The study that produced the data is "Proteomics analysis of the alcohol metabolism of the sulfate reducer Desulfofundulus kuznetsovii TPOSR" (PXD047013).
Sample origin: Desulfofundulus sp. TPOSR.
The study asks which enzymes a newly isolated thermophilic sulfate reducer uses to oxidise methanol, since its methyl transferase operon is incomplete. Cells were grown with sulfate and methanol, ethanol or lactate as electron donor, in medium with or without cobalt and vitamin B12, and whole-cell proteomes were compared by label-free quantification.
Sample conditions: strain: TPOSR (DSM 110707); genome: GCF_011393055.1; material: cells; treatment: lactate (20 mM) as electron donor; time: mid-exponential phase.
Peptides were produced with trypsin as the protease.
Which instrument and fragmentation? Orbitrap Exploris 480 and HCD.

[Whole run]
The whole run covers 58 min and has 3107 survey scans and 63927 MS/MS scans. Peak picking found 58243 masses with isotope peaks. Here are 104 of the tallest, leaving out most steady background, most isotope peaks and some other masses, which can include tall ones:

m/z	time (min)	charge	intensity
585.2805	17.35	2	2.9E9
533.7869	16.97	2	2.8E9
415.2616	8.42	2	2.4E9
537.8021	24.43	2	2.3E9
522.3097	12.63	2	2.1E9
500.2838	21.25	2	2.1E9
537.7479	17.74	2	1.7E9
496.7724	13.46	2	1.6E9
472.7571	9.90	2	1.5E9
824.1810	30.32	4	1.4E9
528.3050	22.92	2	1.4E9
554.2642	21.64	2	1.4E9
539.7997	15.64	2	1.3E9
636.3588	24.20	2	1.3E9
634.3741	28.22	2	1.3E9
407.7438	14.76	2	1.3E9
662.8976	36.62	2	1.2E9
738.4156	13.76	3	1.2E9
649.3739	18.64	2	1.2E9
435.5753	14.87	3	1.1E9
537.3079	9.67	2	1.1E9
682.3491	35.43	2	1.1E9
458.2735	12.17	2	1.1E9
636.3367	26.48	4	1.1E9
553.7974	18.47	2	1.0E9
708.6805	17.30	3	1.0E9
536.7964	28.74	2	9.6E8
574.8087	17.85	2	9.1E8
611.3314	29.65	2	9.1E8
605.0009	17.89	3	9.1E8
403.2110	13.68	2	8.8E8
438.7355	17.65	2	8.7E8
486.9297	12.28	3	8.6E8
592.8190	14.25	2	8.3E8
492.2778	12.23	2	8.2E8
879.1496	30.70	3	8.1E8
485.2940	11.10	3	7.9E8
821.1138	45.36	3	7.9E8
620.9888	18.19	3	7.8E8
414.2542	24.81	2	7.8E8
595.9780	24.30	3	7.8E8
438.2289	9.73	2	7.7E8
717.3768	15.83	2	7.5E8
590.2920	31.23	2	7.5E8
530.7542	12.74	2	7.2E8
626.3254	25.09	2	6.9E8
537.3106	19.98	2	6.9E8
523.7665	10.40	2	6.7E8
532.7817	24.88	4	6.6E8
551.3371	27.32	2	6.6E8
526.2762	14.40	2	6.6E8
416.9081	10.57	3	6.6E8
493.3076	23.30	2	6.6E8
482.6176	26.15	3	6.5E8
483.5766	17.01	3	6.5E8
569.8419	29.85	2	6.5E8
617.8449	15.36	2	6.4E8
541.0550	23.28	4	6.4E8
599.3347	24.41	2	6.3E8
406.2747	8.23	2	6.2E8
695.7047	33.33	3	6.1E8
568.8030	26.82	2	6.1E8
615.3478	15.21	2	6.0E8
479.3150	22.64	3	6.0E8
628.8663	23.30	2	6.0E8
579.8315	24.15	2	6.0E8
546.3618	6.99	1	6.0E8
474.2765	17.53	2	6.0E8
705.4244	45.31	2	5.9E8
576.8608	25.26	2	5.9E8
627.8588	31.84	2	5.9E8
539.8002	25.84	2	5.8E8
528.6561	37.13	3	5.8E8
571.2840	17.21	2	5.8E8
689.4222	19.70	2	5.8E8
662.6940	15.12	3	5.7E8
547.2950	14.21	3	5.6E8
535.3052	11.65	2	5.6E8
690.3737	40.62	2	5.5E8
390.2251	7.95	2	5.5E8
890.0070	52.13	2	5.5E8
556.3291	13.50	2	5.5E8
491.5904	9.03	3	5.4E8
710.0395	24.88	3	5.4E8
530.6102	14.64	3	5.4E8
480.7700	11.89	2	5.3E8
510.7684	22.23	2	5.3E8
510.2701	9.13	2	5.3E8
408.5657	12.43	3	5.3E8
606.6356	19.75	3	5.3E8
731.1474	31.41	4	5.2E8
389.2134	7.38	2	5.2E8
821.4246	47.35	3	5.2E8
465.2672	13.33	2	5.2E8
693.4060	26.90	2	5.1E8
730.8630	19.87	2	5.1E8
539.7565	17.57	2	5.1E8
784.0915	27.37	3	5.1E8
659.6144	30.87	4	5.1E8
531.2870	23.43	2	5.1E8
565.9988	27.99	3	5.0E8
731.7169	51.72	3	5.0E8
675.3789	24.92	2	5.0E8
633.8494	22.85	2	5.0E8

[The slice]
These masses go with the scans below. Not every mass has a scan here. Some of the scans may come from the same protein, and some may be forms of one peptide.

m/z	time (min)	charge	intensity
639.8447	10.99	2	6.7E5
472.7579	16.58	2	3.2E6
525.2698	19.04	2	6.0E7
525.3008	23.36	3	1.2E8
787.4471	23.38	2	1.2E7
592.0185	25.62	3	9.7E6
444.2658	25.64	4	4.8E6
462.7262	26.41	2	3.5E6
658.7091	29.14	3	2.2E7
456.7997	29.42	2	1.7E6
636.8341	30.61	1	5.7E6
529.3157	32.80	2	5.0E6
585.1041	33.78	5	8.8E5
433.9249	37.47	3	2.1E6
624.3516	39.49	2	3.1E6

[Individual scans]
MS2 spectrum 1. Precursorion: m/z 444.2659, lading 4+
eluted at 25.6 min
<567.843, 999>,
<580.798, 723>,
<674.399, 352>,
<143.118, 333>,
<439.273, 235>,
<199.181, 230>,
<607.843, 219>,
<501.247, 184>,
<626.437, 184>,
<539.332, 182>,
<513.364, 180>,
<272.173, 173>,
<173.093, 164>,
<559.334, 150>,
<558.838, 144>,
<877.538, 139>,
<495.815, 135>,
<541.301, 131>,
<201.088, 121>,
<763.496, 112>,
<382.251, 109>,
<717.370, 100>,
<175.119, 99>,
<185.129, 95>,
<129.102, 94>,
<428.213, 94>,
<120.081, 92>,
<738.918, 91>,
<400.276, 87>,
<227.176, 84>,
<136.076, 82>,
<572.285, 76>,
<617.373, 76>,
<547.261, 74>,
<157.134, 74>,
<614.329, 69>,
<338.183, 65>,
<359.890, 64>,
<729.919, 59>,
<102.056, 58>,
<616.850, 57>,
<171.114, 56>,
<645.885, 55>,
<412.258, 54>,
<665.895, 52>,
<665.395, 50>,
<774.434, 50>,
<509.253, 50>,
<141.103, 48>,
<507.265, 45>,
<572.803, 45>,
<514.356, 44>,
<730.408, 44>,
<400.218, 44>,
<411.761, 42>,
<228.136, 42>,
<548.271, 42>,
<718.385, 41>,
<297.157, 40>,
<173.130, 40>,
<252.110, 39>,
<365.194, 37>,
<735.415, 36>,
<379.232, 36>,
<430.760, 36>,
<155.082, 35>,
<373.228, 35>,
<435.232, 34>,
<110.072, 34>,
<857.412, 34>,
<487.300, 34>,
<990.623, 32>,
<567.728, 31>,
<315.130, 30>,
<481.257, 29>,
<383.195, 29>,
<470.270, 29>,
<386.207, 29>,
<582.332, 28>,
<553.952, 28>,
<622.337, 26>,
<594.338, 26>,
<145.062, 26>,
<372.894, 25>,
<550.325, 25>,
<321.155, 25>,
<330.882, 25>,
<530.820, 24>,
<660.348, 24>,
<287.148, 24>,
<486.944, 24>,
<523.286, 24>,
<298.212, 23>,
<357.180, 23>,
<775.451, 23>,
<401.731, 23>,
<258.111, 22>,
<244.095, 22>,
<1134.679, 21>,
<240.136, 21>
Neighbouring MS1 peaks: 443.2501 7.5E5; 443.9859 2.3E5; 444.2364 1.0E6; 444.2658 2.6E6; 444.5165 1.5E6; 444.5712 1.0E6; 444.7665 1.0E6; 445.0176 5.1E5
First choice: ILAEGGVGSINHLLKPR (99%)
Protein: 5'-methylthioadenosine phosphorylase (SAMN02745219_00938, A0A1M6DJF8, Desulfofundulus thermosubterraneus)
Peak assignments:
mz,ion
175.119,y(1)+
272.173,y(2)+
626.437,y(5)+
763.496,y(6)+
382.251,y(6)++
877.538,y(7)+
439.273,y(7)++
990.623,y(8)+
495.815,y(8)++
330.882,y(8)+++
539.332,y(9)++
359.890,y(9)+++
1134.679,y(10)+
567.843,y(10)++
617.373,y(11)++
645.885,y(12)++
674.399,y(13)++
738.918,y(14)++
774.434,y(15)++
227.176,b(2)+
298.212,b(3)+
541.301,b(6)+
430.760,y(7)-NH3++
487.300,y(8)-NH3++
530.820,y(9)-NH3++
558.838,y(10)-H2O++
559.334,y(10)-NH3++
665.395,y(13)-H2O++
729.919,y(14)-H2O++
730.408,y(14)-NH3++
523.286,b(6)-H2O+
199.181,a(2)+
145.062,GS internal
157.134,LA-CO internal
173.093,AE-CO internal
185.129,LA internal
201.088,AE internal
228.136,IN internal
244.095,EGG internal
252.110,NH internal
258.111,AEG internal
315.130,AEGG internal
365.194,INH internal
102.056,E immonium
110.072,H immonium
665.895,y(13)-H2O++ isotope

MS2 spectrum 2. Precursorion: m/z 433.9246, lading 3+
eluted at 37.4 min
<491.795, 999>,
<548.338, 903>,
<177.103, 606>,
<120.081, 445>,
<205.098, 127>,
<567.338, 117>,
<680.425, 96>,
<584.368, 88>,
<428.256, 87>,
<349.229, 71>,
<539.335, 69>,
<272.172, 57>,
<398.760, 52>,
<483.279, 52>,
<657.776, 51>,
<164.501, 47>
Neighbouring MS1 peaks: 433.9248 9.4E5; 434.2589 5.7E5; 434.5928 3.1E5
First choice: GFLDAVLGVRPR (99%)
Protein: Uncharacterized protein (SAMN02745219_02174, A0A1M6I145, Desulfofundulus thermosubterraneus)
Peak assignments:
mz,ion
272.172,y(2)+
584.368,y(5)+
349.229,y(6)++
398.760,y(7)++
491.795,y(9)++
548.338,y(10)++
205.098,b(2)+
567.338,y(5)-NH3+
680.425,y(6)-NH3+
483.279,y(9)-NH3++
539.335,y(10)-H2O++
177.103,a(2)+
120.081,F immonium

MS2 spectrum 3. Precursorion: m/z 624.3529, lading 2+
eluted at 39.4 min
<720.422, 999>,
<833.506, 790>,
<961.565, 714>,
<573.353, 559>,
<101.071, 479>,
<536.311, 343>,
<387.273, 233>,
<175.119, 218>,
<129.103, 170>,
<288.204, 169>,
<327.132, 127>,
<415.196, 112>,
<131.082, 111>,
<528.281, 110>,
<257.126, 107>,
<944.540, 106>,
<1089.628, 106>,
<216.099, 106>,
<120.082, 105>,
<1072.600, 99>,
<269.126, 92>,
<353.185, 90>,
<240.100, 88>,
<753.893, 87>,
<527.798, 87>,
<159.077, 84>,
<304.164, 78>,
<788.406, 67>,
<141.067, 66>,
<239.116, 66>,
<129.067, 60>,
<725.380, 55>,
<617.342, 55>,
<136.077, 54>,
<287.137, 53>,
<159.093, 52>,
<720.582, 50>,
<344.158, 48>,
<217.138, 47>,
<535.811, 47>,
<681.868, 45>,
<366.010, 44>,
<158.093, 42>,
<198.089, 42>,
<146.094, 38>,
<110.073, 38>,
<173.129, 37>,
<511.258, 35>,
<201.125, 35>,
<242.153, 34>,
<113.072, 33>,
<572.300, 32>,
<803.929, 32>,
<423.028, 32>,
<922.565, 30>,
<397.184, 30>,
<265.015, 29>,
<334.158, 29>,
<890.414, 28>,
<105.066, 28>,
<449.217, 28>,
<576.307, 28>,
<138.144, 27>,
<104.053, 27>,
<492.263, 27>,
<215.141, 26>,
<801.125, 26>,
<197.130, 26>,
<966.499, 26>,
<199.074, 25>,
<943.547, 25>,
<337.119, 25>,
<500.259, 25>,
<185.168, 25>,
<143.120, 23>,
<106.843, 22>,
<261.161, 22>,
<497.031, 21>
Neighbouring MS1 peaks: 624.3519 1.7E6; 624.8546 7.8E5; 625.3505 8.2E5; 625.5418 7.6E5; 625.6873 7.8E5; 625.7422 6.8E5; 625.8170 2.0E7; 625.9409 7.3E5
First choice: ASQQLFWVLR (99%)
Protein: 5'-methylthioadenosine phosphorylase (SAMN02745219_00938, A0A1M6DJF8, Desulfofundulus thermosubterraneus)
Peak assignments:
mz,ion
175.119,y(1)+
288.204,y(2)+
387.273,y(3)+
573.353,y(4)+
720.422,y(5)+
833.506,y(6)+
961.565,y(7)+
1089.628,y(8)+
159.077,b(2)+
287.137,b(3)+
415.196,b(4)+
528.281,b(5)+
158.093,y(1)-NH3+
944.540,y(7)-NH3+
1072.600,y(8)-NH3+
141.067,b(2)-H2O+
269.126,b(3)-H2O+
397.184,b(4)-H2O+
511.258,b(5)-NH3+
131.082,a(2)+
198.089,SQ-H2O internal
216.099,SQ internal
242.153,QL internal
257.126,QQ internal
261.161,LF internal
334.158,FW internal
344.158,SQQ internal
101.071,Q immonium
120.082,F immonium
159.093,W immonium

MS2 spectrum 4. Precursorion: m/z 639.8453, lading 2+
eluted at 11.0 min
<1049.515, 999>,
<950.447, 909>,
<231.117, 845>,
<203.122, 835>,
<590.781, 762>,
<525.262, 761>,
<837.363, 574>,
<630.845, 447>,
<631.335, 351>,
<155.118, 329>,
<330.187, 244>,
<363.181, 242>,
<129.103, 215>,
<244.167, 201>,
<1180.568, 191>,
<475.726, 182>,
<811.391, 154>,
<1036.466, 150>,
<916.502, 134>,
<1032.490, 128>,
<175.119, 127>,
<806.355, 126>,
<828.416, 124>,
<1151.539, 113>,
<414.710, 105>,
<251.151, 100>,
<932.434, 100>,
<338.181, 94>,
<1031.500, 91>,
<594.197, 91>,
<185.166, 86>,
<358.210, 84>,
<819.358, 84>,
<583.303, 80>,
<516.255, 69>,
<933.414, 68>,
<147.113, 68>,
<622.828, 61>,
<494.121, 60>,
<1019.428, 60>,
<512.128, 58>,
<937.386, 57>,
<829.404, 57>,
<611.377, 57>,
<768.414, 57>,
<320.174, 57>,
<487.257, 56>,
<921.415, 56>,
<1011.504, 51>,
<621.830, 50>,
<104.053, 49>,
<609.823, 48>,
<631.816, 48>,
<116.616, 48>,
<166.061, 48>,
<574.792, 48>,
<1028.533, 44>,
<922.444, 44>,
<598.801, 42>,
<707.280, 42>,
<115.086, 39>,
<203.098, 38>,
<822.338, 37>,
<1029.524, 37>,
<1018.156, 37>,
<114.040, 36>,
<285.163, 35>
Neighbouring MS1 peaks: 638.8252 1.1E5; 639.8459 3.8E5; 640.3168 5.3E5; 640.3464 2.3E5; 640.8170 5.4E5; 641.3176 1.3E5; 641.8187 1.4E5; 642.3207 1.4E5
First choice: LHSIPPRDMGR (80%)
Protein: Uncharacterized protein (SAMN02745219_02174, A0A1M6I145, Desulfofundulus thermosubterraneus), if the peptide is right
Peak assignments:
mz,ion
175.119,y(1)+
363.181,y(3)+
828.416,y(7)+
414.710,y(7)++
1028.533,y(9)+
583.303,y(10)++
251.151,b(2)+
338.181,b(3)+
916.502,b(8)+
811.391,y(7)-NH3+
1011.504,y(9)-NH3+
320.174,b(3)-H2O+
1029.524,b(9)-H2O+
104.053,M immonium

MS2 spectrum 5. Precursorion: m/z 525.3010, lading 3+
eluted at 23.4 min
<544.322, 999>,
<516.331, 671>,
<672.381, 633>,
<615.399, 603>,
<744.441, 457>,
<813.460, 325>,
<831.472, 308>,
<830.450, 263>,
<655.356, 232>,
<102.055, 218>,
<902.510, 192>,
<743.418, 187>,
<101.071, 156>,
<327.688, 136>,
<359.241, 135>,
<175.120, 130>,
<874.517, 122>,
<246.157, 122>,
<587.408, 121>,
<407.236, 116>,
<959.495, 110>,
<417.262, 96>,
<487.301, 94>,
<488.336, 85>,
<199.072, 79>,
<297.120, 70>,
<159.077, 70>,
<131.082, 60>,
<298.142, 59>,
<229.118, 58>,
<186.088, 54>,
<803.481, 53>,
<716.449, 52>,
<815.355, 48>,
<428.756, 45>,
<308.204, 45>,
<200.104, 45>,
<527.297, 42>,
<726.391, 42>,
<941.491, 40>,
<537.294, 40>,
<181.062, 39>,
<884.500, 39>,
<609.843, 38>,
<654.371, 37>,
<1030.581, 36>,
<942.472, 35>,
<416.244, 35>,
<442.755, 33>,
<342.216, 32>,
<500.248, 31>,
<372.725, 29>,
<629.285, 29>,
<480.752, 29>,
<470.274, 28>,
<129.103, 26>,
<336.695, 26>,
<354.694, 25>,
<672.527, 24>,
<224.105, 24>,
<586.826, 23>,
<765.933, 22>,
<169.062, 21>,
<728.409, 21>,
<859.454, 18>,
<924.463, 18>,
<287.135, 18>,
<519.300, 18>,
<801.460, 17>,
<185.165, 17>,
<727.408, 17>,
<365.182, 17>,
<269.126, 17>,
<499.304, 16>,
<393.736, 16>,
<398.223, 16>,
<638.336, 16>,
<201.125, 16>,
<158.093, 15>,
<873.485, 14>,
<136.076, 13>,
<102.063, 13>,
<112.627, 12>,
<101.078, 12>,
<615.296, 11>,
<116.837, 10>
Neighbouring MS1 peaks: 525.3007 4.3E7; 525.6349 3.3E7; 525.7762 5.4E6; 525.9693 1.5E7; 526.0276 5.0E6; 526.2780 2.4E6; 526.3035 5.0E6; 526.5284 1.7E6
First choice: IEHILHSISAQAVR (85%)
Protein: Putative transposase (SAMN02745219_01780, A0A1M6GPV1, Desulfofundulus thermosubterraneus)
Peak assignments:
mz,ion
175.120,y(1)+
544.322,y(5)+
744.441,y(7)+
372.725,y(7)++
831.472,y(8)+
416.244,y(8)++
743.418,b(6)+
830.450,b(7)+
1030.581,b(9)+
158.093,y(1)-NH3+
527.297,y(5)-NH3+
727.408,y(7)-NH3+
813.460,y(8)-H2O+
407.236,y(8)-H2O++
519.300,p-H2O+++
269.126,SAQ-H2O internal
287.135,SAQ internal
101.071,Q immonium
102.055,E immonium

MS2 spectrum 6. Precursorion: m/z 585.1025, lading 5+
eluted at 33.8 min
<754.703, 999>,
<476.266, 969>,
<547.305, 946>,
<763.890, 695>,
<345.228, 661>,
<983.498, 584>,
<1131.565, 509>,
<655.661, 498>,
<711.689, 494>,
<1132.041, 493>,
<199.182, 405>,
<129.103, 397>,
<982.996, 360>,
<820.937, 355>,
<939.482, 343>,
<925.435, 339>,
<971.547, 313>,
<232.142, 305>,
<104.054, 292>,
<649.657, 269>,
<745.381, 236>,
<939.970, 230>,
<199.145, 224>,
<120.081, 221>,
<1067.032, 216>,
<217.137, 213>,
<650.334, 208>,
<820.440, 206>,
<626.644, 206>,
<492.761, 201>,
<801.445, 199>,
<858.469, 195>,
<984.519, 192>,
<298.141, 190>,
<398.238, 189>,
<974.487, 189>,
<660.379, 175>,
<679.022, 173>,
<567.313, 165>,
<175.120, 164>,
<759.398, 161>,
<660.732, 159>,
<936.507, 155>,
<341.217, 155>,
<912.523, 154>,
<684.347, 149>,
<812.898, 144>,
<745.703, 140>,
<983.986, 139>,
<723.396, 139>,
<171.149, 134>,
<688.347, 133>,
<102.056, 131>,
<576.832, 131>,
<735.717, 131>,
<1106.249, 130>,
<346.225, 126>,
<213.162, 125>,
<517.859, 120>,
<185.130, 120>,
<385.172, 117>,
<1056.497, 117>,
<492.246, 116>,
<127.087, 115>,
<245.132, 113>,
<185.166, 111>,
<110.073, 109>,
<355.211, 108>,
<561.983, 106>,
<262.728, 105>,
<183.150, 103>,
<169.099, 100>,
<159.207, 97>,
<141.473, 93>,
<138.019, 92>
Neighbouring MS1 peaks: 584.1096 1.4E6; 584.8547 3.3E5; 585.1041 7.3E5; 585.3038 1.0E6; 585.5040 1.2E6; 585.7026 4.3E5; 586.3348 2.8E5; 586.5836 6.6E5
First choice: IFDRGIYAVTDGRHFESPAEIAMLGR (90%)
Protein: 5'-methylthioadenosine phosphorylase (SAMN02745219_00938, A0A1M6DJF8, Desulfofundulus thermosubterraneus)
Peak assignments:
mz,ion
175.120,y(1)+
232.142,y(2)+
345.228,y(3)+
476.266,y(4)+
547.305,y(5)+
660.379,y(6)+
936.507,b(8)+
939.482,b(16)++
626.644,b(16)+++
982.996,b(17)++
655.661,b(17)+++
1067.032,b(19)++
711.689,b(19)+++
1131.565,b(20)++
754.703,b(20)+++
974.487,b(17)-NH3++
169.099,PA internal
185.130,IA internal
217.137,ML-CO internal
245.132,ML internal
298.141,PAE internal
385.172,ESPA internal
102.056,E immonium
104.054,M immonium
110.073,H immonium
120.081,F immonium
983.498,b(17)++ isotope

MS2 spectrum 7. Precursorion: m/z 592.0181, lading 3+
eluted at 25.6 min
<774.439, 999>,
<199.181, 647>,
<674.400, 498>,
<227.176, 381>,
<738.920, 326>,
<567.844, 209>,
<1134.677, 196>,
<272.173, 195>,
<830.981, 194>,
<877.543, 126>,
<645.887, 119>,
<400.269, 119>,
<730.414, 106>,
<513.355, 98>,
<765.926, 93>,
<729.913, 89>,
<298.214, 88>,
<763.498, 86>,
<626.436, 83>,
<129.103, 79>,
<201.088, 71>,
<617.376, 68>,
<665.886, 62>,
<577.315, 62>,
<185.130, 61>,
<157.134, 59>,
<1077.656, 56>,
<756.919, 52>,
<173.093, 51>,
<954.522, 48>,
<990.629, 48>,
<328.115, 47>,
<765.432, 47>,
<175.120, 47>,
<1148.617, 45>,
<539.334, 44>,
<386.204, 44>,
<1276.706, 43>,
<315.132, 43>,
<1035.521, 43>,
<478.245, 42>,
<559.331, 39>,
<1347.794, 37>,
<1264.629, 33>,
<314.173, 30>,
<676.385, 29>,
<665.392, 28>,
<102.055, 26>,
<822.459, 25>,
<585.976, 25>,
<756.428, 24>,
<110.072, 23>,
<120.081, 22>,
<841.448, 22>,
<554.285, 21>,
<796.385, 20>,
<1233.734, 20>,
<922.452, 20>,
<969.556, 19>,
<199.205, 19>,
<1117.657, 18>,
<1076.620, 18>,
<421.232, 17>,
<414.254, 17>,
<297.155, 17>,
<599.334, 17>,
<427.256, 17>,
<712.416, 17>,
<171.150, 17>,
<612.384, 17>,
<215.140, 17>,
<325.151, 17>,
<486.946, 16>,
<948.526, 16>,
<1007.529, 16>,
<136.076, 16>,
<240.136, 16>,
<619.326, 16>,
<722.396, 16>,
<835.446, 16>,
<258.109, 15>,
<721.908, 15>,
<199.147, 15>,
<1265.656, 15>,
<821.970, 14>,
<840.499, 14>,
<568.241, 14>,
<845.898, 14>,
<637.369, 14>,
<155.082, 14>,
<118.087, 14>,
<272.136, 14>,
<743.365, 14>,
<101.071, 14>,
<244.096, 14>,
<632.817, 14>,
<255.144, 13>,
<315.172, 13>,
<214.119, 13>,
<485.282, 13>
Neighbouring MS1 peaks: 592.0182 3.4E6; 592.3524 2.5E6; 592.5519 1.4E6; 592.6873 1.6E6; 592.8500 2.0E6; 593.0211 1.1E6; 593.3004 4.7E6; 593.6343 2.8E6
Same neutral mass as scan 1, at another charge and at about the same time. The peaks in common include that scan's y(9)++, y(10)+, y(10)++, y(11)++, y(12)++, y(13)++, y(14)++ and y(15)++.
First choice: ILAEGGVGSINHLLKPR (99%)
Protein: 5'-methylthioadenosine phosphorylase (SAMN02745219_00938, A0A1M6DJF8, Desulfofundulus thermosubterraneus)
Peak assignments:
mz,ion
175.120,y(1)+
272.173,y(2)+
400.269,y(3)+
513.355,y(4)+
626.436,y(5)+
763.498,y(6)+
877.543,y(7)+
990.629,y(8)+
1077.656,y(9)+
539.334,y(9)++
1134.677,y(10)+
567.844,y(10)++
1233.734,y(11)+
617.376,y(11)++
645.887,y(12)++
1347.794,y(13)+
674.400,y(13)++
738.920,y(14)++
774.439,y(15)++
830.981,y(16)++
227.176,b(2)+
298.214,b(3)+
427.256,b(4)+
1148.617,b(12)+
255.144,y(2)-NH3+
1117.657,y(10)-NH3+
559.331,y(10)-NH3++
637.369,y(12)-NH3++
665.392,y(13)-H2O++
665.886,y(13)-NH3++
729.913,y(14)-H2O++
730.414,y(14)-NH3++
765.432,y(15)-H2O++
765.926,y(15)-NH3++
821.970,y(16)-H2O++
822.459,y(16)-NH3++
199.181,a(2)+
157.134,LA-CO internal
173.093,AE-CO internal
185.130,LA internal
201.088,AE internal
214.119,GGV internal
244.096,EGG internal
258.109,AEG internal
314.173,LAE internal
315.132,AEGG internal
102.055,E immonium
110.072,H immonium

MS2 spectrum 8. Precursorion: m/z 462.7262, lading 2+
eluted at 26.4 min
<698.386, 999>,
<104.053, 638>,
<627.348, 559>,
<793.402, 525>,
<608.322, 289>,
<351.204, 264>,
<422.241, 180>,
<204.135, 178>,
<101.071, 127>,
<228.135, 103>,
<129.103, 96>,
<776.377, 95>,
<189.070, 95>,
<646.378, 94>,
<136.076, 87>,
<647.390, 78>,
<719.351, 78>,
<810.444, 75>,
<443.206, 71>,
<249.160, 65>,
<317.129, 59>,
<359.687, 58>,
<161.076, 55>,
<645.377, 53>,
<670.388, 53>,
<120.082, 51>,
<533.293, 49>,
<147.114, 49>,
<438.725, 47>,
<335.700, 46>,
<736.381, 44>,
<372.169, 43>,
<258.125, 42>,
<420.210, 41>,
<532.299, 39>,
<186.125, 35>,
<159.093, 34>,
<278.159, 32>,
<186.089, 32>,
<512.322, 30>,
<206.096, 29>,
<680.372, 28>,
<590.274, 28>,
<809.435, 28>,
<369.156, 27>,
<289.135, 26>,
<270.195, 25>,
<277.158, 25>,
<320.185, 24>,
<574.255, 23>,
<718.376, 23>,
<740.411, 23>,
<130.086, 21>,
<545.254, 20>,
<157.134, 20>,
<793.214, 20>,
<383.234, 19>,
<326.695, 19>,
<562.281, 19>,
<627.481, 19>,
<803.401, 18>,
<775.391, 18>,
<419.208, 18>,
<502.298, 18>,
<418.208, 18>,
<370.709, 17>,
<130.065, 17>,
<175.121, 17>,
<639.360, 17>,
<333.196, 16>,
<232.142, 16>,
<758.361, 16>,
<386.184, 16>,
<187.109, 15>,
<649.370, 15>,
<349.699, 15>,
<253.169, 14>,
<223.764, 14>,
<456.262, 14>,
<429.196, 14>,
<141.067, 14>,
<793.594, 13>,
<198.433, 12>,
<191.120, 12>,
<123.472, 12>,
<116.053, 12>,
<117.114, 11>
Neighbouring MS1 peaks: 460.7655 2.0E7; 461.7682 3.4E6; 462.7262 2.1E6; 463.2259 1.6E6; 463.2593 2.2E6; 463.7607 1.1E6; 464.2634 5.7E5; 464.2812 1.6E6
First choice: MGQWAFGK (99%)
Protein: Putative transposase (SAMN02745219_01780, A0A1M6GPV1, Desulfofundulus thermosubterraneus)
Peak assignments:
mz,ion
147.114,y(1)+
204.135,y(2)+
351.204,y(3)+
422.241,y(4)+
608.322,y(5)+
736.381,y(6)+
793.402,y(7)+
189.070,b(2)+
317.129,b(3)+
129.103,y(1)-H2O+
130.086,y(1)-NH3+
186.125,y(2)-H2O+
187.109,y(2)-NH3+
333.196,y(3)-H2O+
719.351,y(6)-NH3+
776.377,y(7)-NH3+
161.076,a(2)+
289.135,a(3)+
186.089,GQ internal
258.125,WA internal
372.169,GQW internal
386.184,QWA internal
443.206,GQWA internal
101.071,Q immonium
104.053,M immonium
120.082,F immonium
159.093,W immonium

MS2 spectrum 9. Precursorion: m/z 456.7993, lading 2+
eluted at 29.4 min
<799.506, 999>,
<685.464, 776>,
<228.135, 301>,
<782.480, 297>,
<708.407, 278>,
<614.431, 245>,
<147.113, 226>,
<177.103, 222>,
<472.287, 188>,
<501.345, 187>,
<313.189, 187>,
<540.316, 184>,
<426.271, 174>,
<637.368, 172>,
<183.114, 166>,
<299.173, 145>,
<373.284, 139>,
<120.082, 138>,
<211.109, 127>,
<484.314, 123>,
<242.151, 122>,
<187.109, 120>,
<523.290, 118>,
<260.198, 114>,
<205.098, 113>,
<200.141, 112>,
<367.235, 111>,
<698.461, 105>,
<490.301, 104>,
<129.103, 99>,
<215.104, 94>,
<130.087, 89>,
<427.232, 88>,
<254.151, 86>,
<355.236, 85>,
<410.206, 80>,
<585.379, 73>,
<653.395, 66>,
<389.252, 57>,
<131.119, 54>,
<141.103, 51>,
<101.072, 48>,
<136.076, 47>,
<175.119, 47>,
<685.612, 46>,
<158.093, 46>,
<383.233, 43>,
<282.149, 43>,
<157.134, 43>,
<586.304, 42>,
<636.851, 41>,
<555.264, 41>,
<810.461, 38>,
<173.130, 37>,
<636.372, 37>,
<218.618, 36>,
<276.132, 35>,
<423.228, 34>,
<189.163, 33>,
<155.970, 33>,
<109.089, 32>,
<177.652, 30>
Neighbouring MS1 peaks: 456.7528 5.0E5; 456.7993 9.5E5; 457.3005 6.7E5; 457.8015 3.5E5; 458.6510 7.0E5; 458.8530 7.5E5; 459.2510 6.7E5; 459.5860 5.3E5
First choice: INALQLIK (99%)
Protein: Predicted nucleic acid-binding protein, contains PIN domain (SAMN02745219_02625, A0A1M6JJI7, Desulfofundulus thermosubterraneus)
Peak assignments:
mz,ion
147.113,y(1)+
260.198,y(2)+
373.284,y(3)+
501.345,y(4)+
614.431,y(5)+
685.464,y(6)+
799.506,y(7)+
228.135,b(2)+
299.173,b(3)+
540.316,b(5)+
653.395,b(6)+
129.103,y(1)-H2O+
130.087,y(1)-NH3+
484.314,y(4)-NH3+
782.480,y(7)-NH3+
211.109,b(2)-NH3+
282.149,b(3)-NH3+
523.290,b(5)-NH3+
636.372,b(6)-NH3+
200.141,a(2)+
242.151,LQ internal
313.189,ALQ internal
355.236,LQL internal
426.271,ALQL internal
427.232,NALQ internal
101.072,Q immonium

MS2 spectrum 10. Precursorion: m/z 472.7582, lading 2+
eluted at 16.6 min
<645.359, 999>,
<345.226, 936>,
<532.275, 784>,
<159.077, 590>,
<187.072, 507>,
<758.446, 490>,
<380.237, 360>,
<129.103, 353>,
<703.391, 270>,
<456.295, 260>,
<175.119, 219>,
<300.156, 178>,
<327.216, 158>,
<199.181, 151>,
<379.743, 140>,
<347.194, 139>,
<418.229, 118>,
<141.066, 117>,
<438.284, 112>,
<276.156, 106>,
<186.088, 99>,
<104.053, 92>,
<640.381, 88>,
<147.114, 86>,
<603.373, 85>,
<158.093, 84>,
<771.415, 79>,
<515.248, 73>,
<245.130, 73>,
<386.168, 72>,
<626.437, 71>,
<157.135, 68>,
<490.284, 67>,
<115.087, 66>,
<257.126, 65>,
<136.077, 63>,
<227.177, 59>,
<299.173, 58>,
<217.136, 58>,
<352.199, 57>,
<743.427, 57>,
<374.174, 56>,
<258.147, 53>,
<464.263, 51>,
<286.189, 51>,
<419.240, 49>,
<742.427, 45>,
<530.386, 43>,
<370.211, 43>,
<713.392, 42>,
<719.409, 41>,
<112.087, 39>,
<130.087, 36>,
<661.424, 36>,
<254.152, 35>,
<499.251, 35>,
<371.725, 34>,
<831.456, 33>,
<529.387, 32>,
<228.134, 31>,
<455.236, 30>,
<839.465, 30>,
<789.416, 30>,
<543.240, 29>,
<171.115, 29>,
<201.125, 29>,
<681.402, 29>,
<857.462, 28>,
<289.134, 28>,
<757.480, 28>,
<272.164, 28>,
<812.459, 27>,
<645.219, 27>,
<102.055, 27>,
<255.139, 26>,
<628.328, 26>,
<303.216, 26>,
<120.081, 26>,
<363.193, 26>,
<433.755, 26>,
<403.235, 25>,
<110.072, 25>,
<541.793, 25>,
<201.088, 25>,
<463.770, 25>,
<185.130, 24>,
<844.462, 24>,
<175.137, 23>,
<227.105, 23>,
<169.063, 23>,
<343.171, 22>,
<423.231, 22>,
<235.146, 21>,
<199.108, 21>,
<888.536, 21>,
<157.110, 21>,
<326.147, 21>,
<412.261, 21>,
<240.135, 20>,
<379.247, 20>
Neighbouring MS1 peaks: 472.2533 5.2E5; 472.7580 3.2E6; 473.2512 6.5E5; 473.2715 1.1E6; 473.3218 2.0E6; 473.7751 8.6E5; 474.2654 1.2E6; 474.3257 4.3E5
First choice: DALINAAEK (99%)
Protein: 5'-methylthioadenosine phosphorylase (SAMN02745219_00938, A0A1M6DJF8, Desulfofundulus thermosubterraneus)
Peak assignments:
mz,ion
147.114,y(1)+
276.156,y(2)+
347.194,y(3)+
418.229,y(4)+
532.275,y(5)+
645.359,y(6)+
758.446,y(7)+
187.072,b(2)+
300.156,b(3)+
129.103,y(1)-H2O+
130.087,y(1)-NH3+
258.147,y(2)-H2O+
515.248,y(5)-NH3+
628.328,y(6)-NH3+
812.459,y(8)-NH3+
169.063,b(2)-H2O+
159.077,a(2)+
272.164,a(3)+
157.135,AL-CO internal
158.093,NA-CO internal
185.130,AL internal
186.088,NA internal
199.181,LI-CO internal
201.088,AE internal
227.177,LI internal
228.134,IN internal
257.126,NAA internal
299.173,INA internal
370.211,INAA internal
386.168,NAAE internal
102.055,E immonium

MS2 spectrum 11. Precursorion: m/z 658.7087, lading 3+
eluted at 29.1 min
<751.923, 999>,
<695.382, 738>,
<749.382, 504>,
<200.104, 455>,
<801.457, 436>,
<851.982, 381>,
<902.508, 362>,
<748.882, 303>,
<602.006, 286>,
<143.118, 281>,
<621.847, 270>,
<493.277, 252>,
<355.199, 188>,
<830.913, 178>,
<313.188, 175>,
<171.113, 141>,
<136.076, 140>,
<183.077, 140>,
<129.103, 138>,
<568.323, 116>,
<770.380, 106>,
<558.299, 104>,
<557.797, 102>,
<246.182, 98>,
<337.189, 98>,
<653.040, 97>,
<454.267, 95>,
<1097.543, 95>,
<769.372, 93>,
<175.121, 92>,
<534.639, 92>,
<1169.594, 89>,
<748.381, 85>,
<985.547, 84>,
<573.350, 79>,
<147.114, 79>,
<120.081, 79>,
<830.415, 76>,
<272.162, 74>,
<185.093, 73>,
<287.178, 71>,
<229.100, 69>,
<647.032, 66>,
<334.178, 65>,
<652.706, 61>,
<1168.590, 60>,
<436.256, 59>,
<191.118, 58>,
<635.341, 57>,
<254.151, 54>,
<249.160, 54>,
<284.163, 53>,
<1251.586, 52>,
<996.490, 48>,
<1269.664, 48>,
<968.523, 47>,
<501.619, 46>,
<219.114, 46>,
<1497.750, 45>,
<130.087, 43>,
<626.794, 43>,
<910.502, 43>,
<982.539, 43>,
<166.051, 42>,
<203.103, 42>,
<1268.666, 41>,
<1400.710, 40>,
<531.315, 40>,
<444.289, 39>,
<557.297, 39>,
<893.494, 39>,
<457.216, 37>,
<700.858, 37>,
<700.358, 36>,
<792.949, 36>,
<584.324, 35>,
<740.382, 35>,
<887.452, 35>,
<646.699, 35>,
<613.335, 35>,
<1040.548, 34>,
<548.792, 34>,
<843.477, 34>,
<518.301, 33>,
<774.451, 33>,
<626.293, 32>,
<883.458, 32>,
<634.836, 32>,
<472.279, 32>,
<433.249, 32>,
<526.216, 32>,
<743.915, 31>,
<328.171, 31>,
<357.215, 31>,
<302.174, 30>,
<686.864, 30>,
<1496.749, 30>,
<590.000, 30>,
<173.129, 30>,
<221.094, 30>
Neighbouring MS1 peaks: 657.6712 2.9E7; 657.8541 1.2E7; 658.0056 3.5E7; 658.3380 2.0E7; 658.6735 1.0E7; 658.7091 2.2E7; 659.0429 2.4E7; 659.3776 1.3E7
First choice: no confident match

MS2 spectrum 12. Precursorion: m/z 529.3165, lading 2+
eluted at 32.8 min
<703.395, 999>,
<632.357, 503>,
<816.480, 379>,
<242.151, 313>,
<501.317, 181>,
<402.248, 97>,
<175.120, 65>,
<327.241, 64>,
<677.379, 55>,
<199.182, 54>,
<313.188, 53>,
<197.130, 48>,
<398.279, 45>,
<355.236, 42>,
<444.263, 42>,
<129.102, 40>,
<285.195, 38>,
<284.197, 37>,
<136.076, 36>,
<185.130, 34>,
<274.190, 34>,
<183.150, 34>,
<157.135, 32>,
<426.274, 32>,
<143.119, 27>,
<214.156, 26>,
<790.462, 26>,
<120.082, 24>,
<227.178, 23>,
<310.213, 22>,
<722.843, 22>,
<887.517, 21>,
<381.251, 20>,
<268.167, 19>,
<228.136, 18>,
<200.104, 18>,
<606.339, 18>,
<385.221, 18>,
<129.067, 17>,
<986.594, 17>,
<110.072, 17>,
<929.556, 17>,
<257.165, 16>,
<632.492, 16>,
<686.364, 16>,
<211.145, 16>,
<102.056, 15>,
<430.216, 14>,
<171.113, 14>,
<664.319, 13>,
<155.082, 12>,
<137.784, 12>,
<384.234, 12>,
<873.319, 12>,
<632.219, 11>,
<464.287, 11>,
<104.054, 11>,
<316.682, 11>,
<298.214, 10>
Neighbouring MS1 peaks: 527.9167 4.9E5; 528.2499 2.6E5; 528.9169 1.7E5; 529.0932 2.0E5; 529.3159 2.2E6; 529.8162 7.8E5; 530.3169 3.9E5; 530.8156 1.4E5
First choice: AGLLAMVQVR (99%)
Protein: Uncharacterized protein (SAMN02745219_02174, A0A1M6I145, Desulfofundulus thermosubterraneus)
Peak assignments:
mz,ion
175.120,y(1)+
274.190,y(2)+
402.248,y(3)+
501.317,y(4)+
632.357,y(5)+
316.682,y(5)++
703.395,y(6)+
816.480,y(7)+
929.556,y(8)+
986.594,y(9)+
129.067,b(2)+
242.151,b(3)+
355.236,b(4)+
426.274,b(5)+
257.165,y(2)-NH3+
384.234,y(3)-H2O+
385.221,y(3)-NH3+
686.364,y(6)-NH3+
214.156,a(3)+
327.241,a(4)+
398.279,a(5)+
143.119,GL-CO internal
157.135,LA-CO internal
171.113,GL internal
185.130,LA internal
199.182,LL-CO internal
227.178,LL internal
228.136,VQ internal
284.197,GLL internal
298.214,LLA internal
430.216,AMVQ internal
104.054,M immonium

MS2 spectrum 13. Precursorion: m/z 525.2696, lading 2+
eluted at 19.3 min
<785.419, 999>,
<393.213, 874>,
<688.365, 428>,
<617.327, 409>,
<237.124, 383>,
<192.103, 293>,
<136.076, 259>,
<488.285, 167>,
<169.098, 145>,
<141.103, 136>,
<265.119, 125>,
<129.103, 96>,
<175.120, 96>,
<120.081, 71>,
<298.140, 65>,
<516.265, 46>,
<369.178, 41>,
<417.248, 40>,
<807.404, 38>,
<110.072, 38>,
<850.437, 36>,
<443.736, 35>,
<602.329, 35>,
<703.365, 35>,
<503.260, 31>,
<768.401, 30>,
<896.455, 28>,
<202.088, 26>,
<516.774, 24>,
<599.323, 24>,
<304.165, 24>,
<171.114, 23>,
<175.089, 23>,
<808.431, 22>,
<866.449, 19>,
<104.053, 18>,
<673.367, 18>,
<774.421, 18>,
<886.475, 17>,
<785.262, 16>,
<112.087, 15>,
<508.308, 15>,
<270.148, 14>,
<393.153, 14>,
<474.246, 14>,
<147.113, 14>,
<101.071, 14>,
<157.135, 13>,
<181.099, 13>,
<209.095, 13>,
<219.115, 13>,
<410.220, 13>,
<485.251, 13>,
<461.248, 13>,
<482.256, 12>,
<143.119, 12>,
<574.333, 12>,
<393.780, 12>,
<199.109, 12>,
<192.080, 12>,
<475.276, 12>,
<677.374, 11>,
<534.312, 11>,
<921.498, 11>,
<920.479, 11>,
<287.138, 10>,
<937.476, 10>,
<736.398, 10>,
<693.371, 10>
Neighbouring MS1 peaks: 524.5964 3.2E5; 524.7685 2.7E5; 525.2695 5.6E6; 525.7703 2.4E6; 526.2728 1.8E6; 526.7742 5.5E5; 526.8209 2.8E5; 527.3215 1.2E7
First choice: YTPAEALER (99%)
Protein: Uncharacterized protein (SAMN02745219_02174, A0A1M6I145, Desulfofundulus thermosubterraneus)
Peak assignments:
mz,ion
175.120,y(1)+
304.165,y(2)+
417.248,y(3)+
488.285,y(4)+
617.327,y(5)+
688.365,y(6)+
785.419,y(7)+
393.213,y(7)++
886.475,y(8)+
443.736,y(8)++
265.119,b(2)+
287.138,y(2)-NH3+
599.323,y(5)-H2O+
237.124,a(2)+
516.265,p-H2O++
141.103,PA-CO internal
169.098,PA internal
171.114,TP-CO internal
181.099,TP-H2O internal
199.109,TP internal
270.148,TPA internal
298.140,PAE internal
369.178,PAEA internal
112.087,R-NH3 immonium
136.076,Y immonium

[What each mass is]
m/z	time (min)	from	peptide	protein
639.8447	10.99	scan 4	LHSIPPRDMGR (uncertain)	Uncharacterized protein (A0A1M6I145), if the peptide is right
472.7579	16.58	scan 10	DALINAAEK	5'-methylthioadenosine phosphorylase (A0A1M6DJF8)
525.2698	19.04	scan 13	YTPAEALER	Uncharacterized protein (A0A1M6I145)
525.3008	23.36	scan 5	IEHILHSISAQAVR	Putative transposase (A0A1M6GPV1)
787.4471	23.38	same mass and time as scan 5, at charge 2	IEHILHSISAQAVR	Putative transposase (A0A1M6GPV1)
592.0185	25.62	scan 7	ILAEGGVGSINHLLKPR	5'-methylthioadenosine phosphorylase (A0A1M6DJF8)
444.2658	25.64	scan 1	ILAEGGVGSINHLLKPR	5'-methylthioadenosine phosphorylase (A0A1M6DJF8)
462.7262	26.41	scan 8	MGQWAFGK	Putative transposase (A0A1M6GPV1)
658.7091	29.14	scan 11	unlabelled	-
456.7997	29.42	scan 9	INALQLIK	Predicted nucleic acid-binding protein, contains PIN domain (A0A1M6JJI7)
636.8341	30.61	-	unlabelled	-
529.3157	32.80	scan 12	AGLLAMVQVR	Uncharacterized protein (A0A1M6I145)
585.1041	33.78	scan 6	IFDRGIYAVTDGRHFESPAEIAMLGR	5'-methylthioadenosine phosphorylase (A0A1M6DJF8)
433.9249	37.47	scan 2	GFLDAVLGVRPR	Uncharacterized protein (A0A1M6I145)
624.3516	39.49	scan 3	ASQQLFWVLR	5'-methylthioadenosine phosphorylase (A0A1M6DJF8)

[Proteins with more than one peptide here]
- Scans 1, 3, 6, 7 and 10: 4 peptides of 5'-methylthioadenosine phosphorylase (SAMN02745219_00938, A0A1M6DJF8, Desulfofundulus thermosubterraneus). These scans cover residues 79-88, 95-111, 148-156 and 164-189 of its 276 residues.
- Scans 2, 12 and 13: 3 peptides of Uncharacterized protein (SAMN02745219_02174, A0A1M6I145, Desulfofundulus thermosubterraneus). These scans cover residues 182-191, 281-289 and 543-554 of its 644 residues. Scan 4 may belong here too.
- Scans 5 and 8: 2 peptides of Putative transposase (SAMN02745219_01780, A0A1M6GPV1, Desulfofundulus thermosubterraneus). These scans cover residues 195-208 and 239-246 of its 343 residues.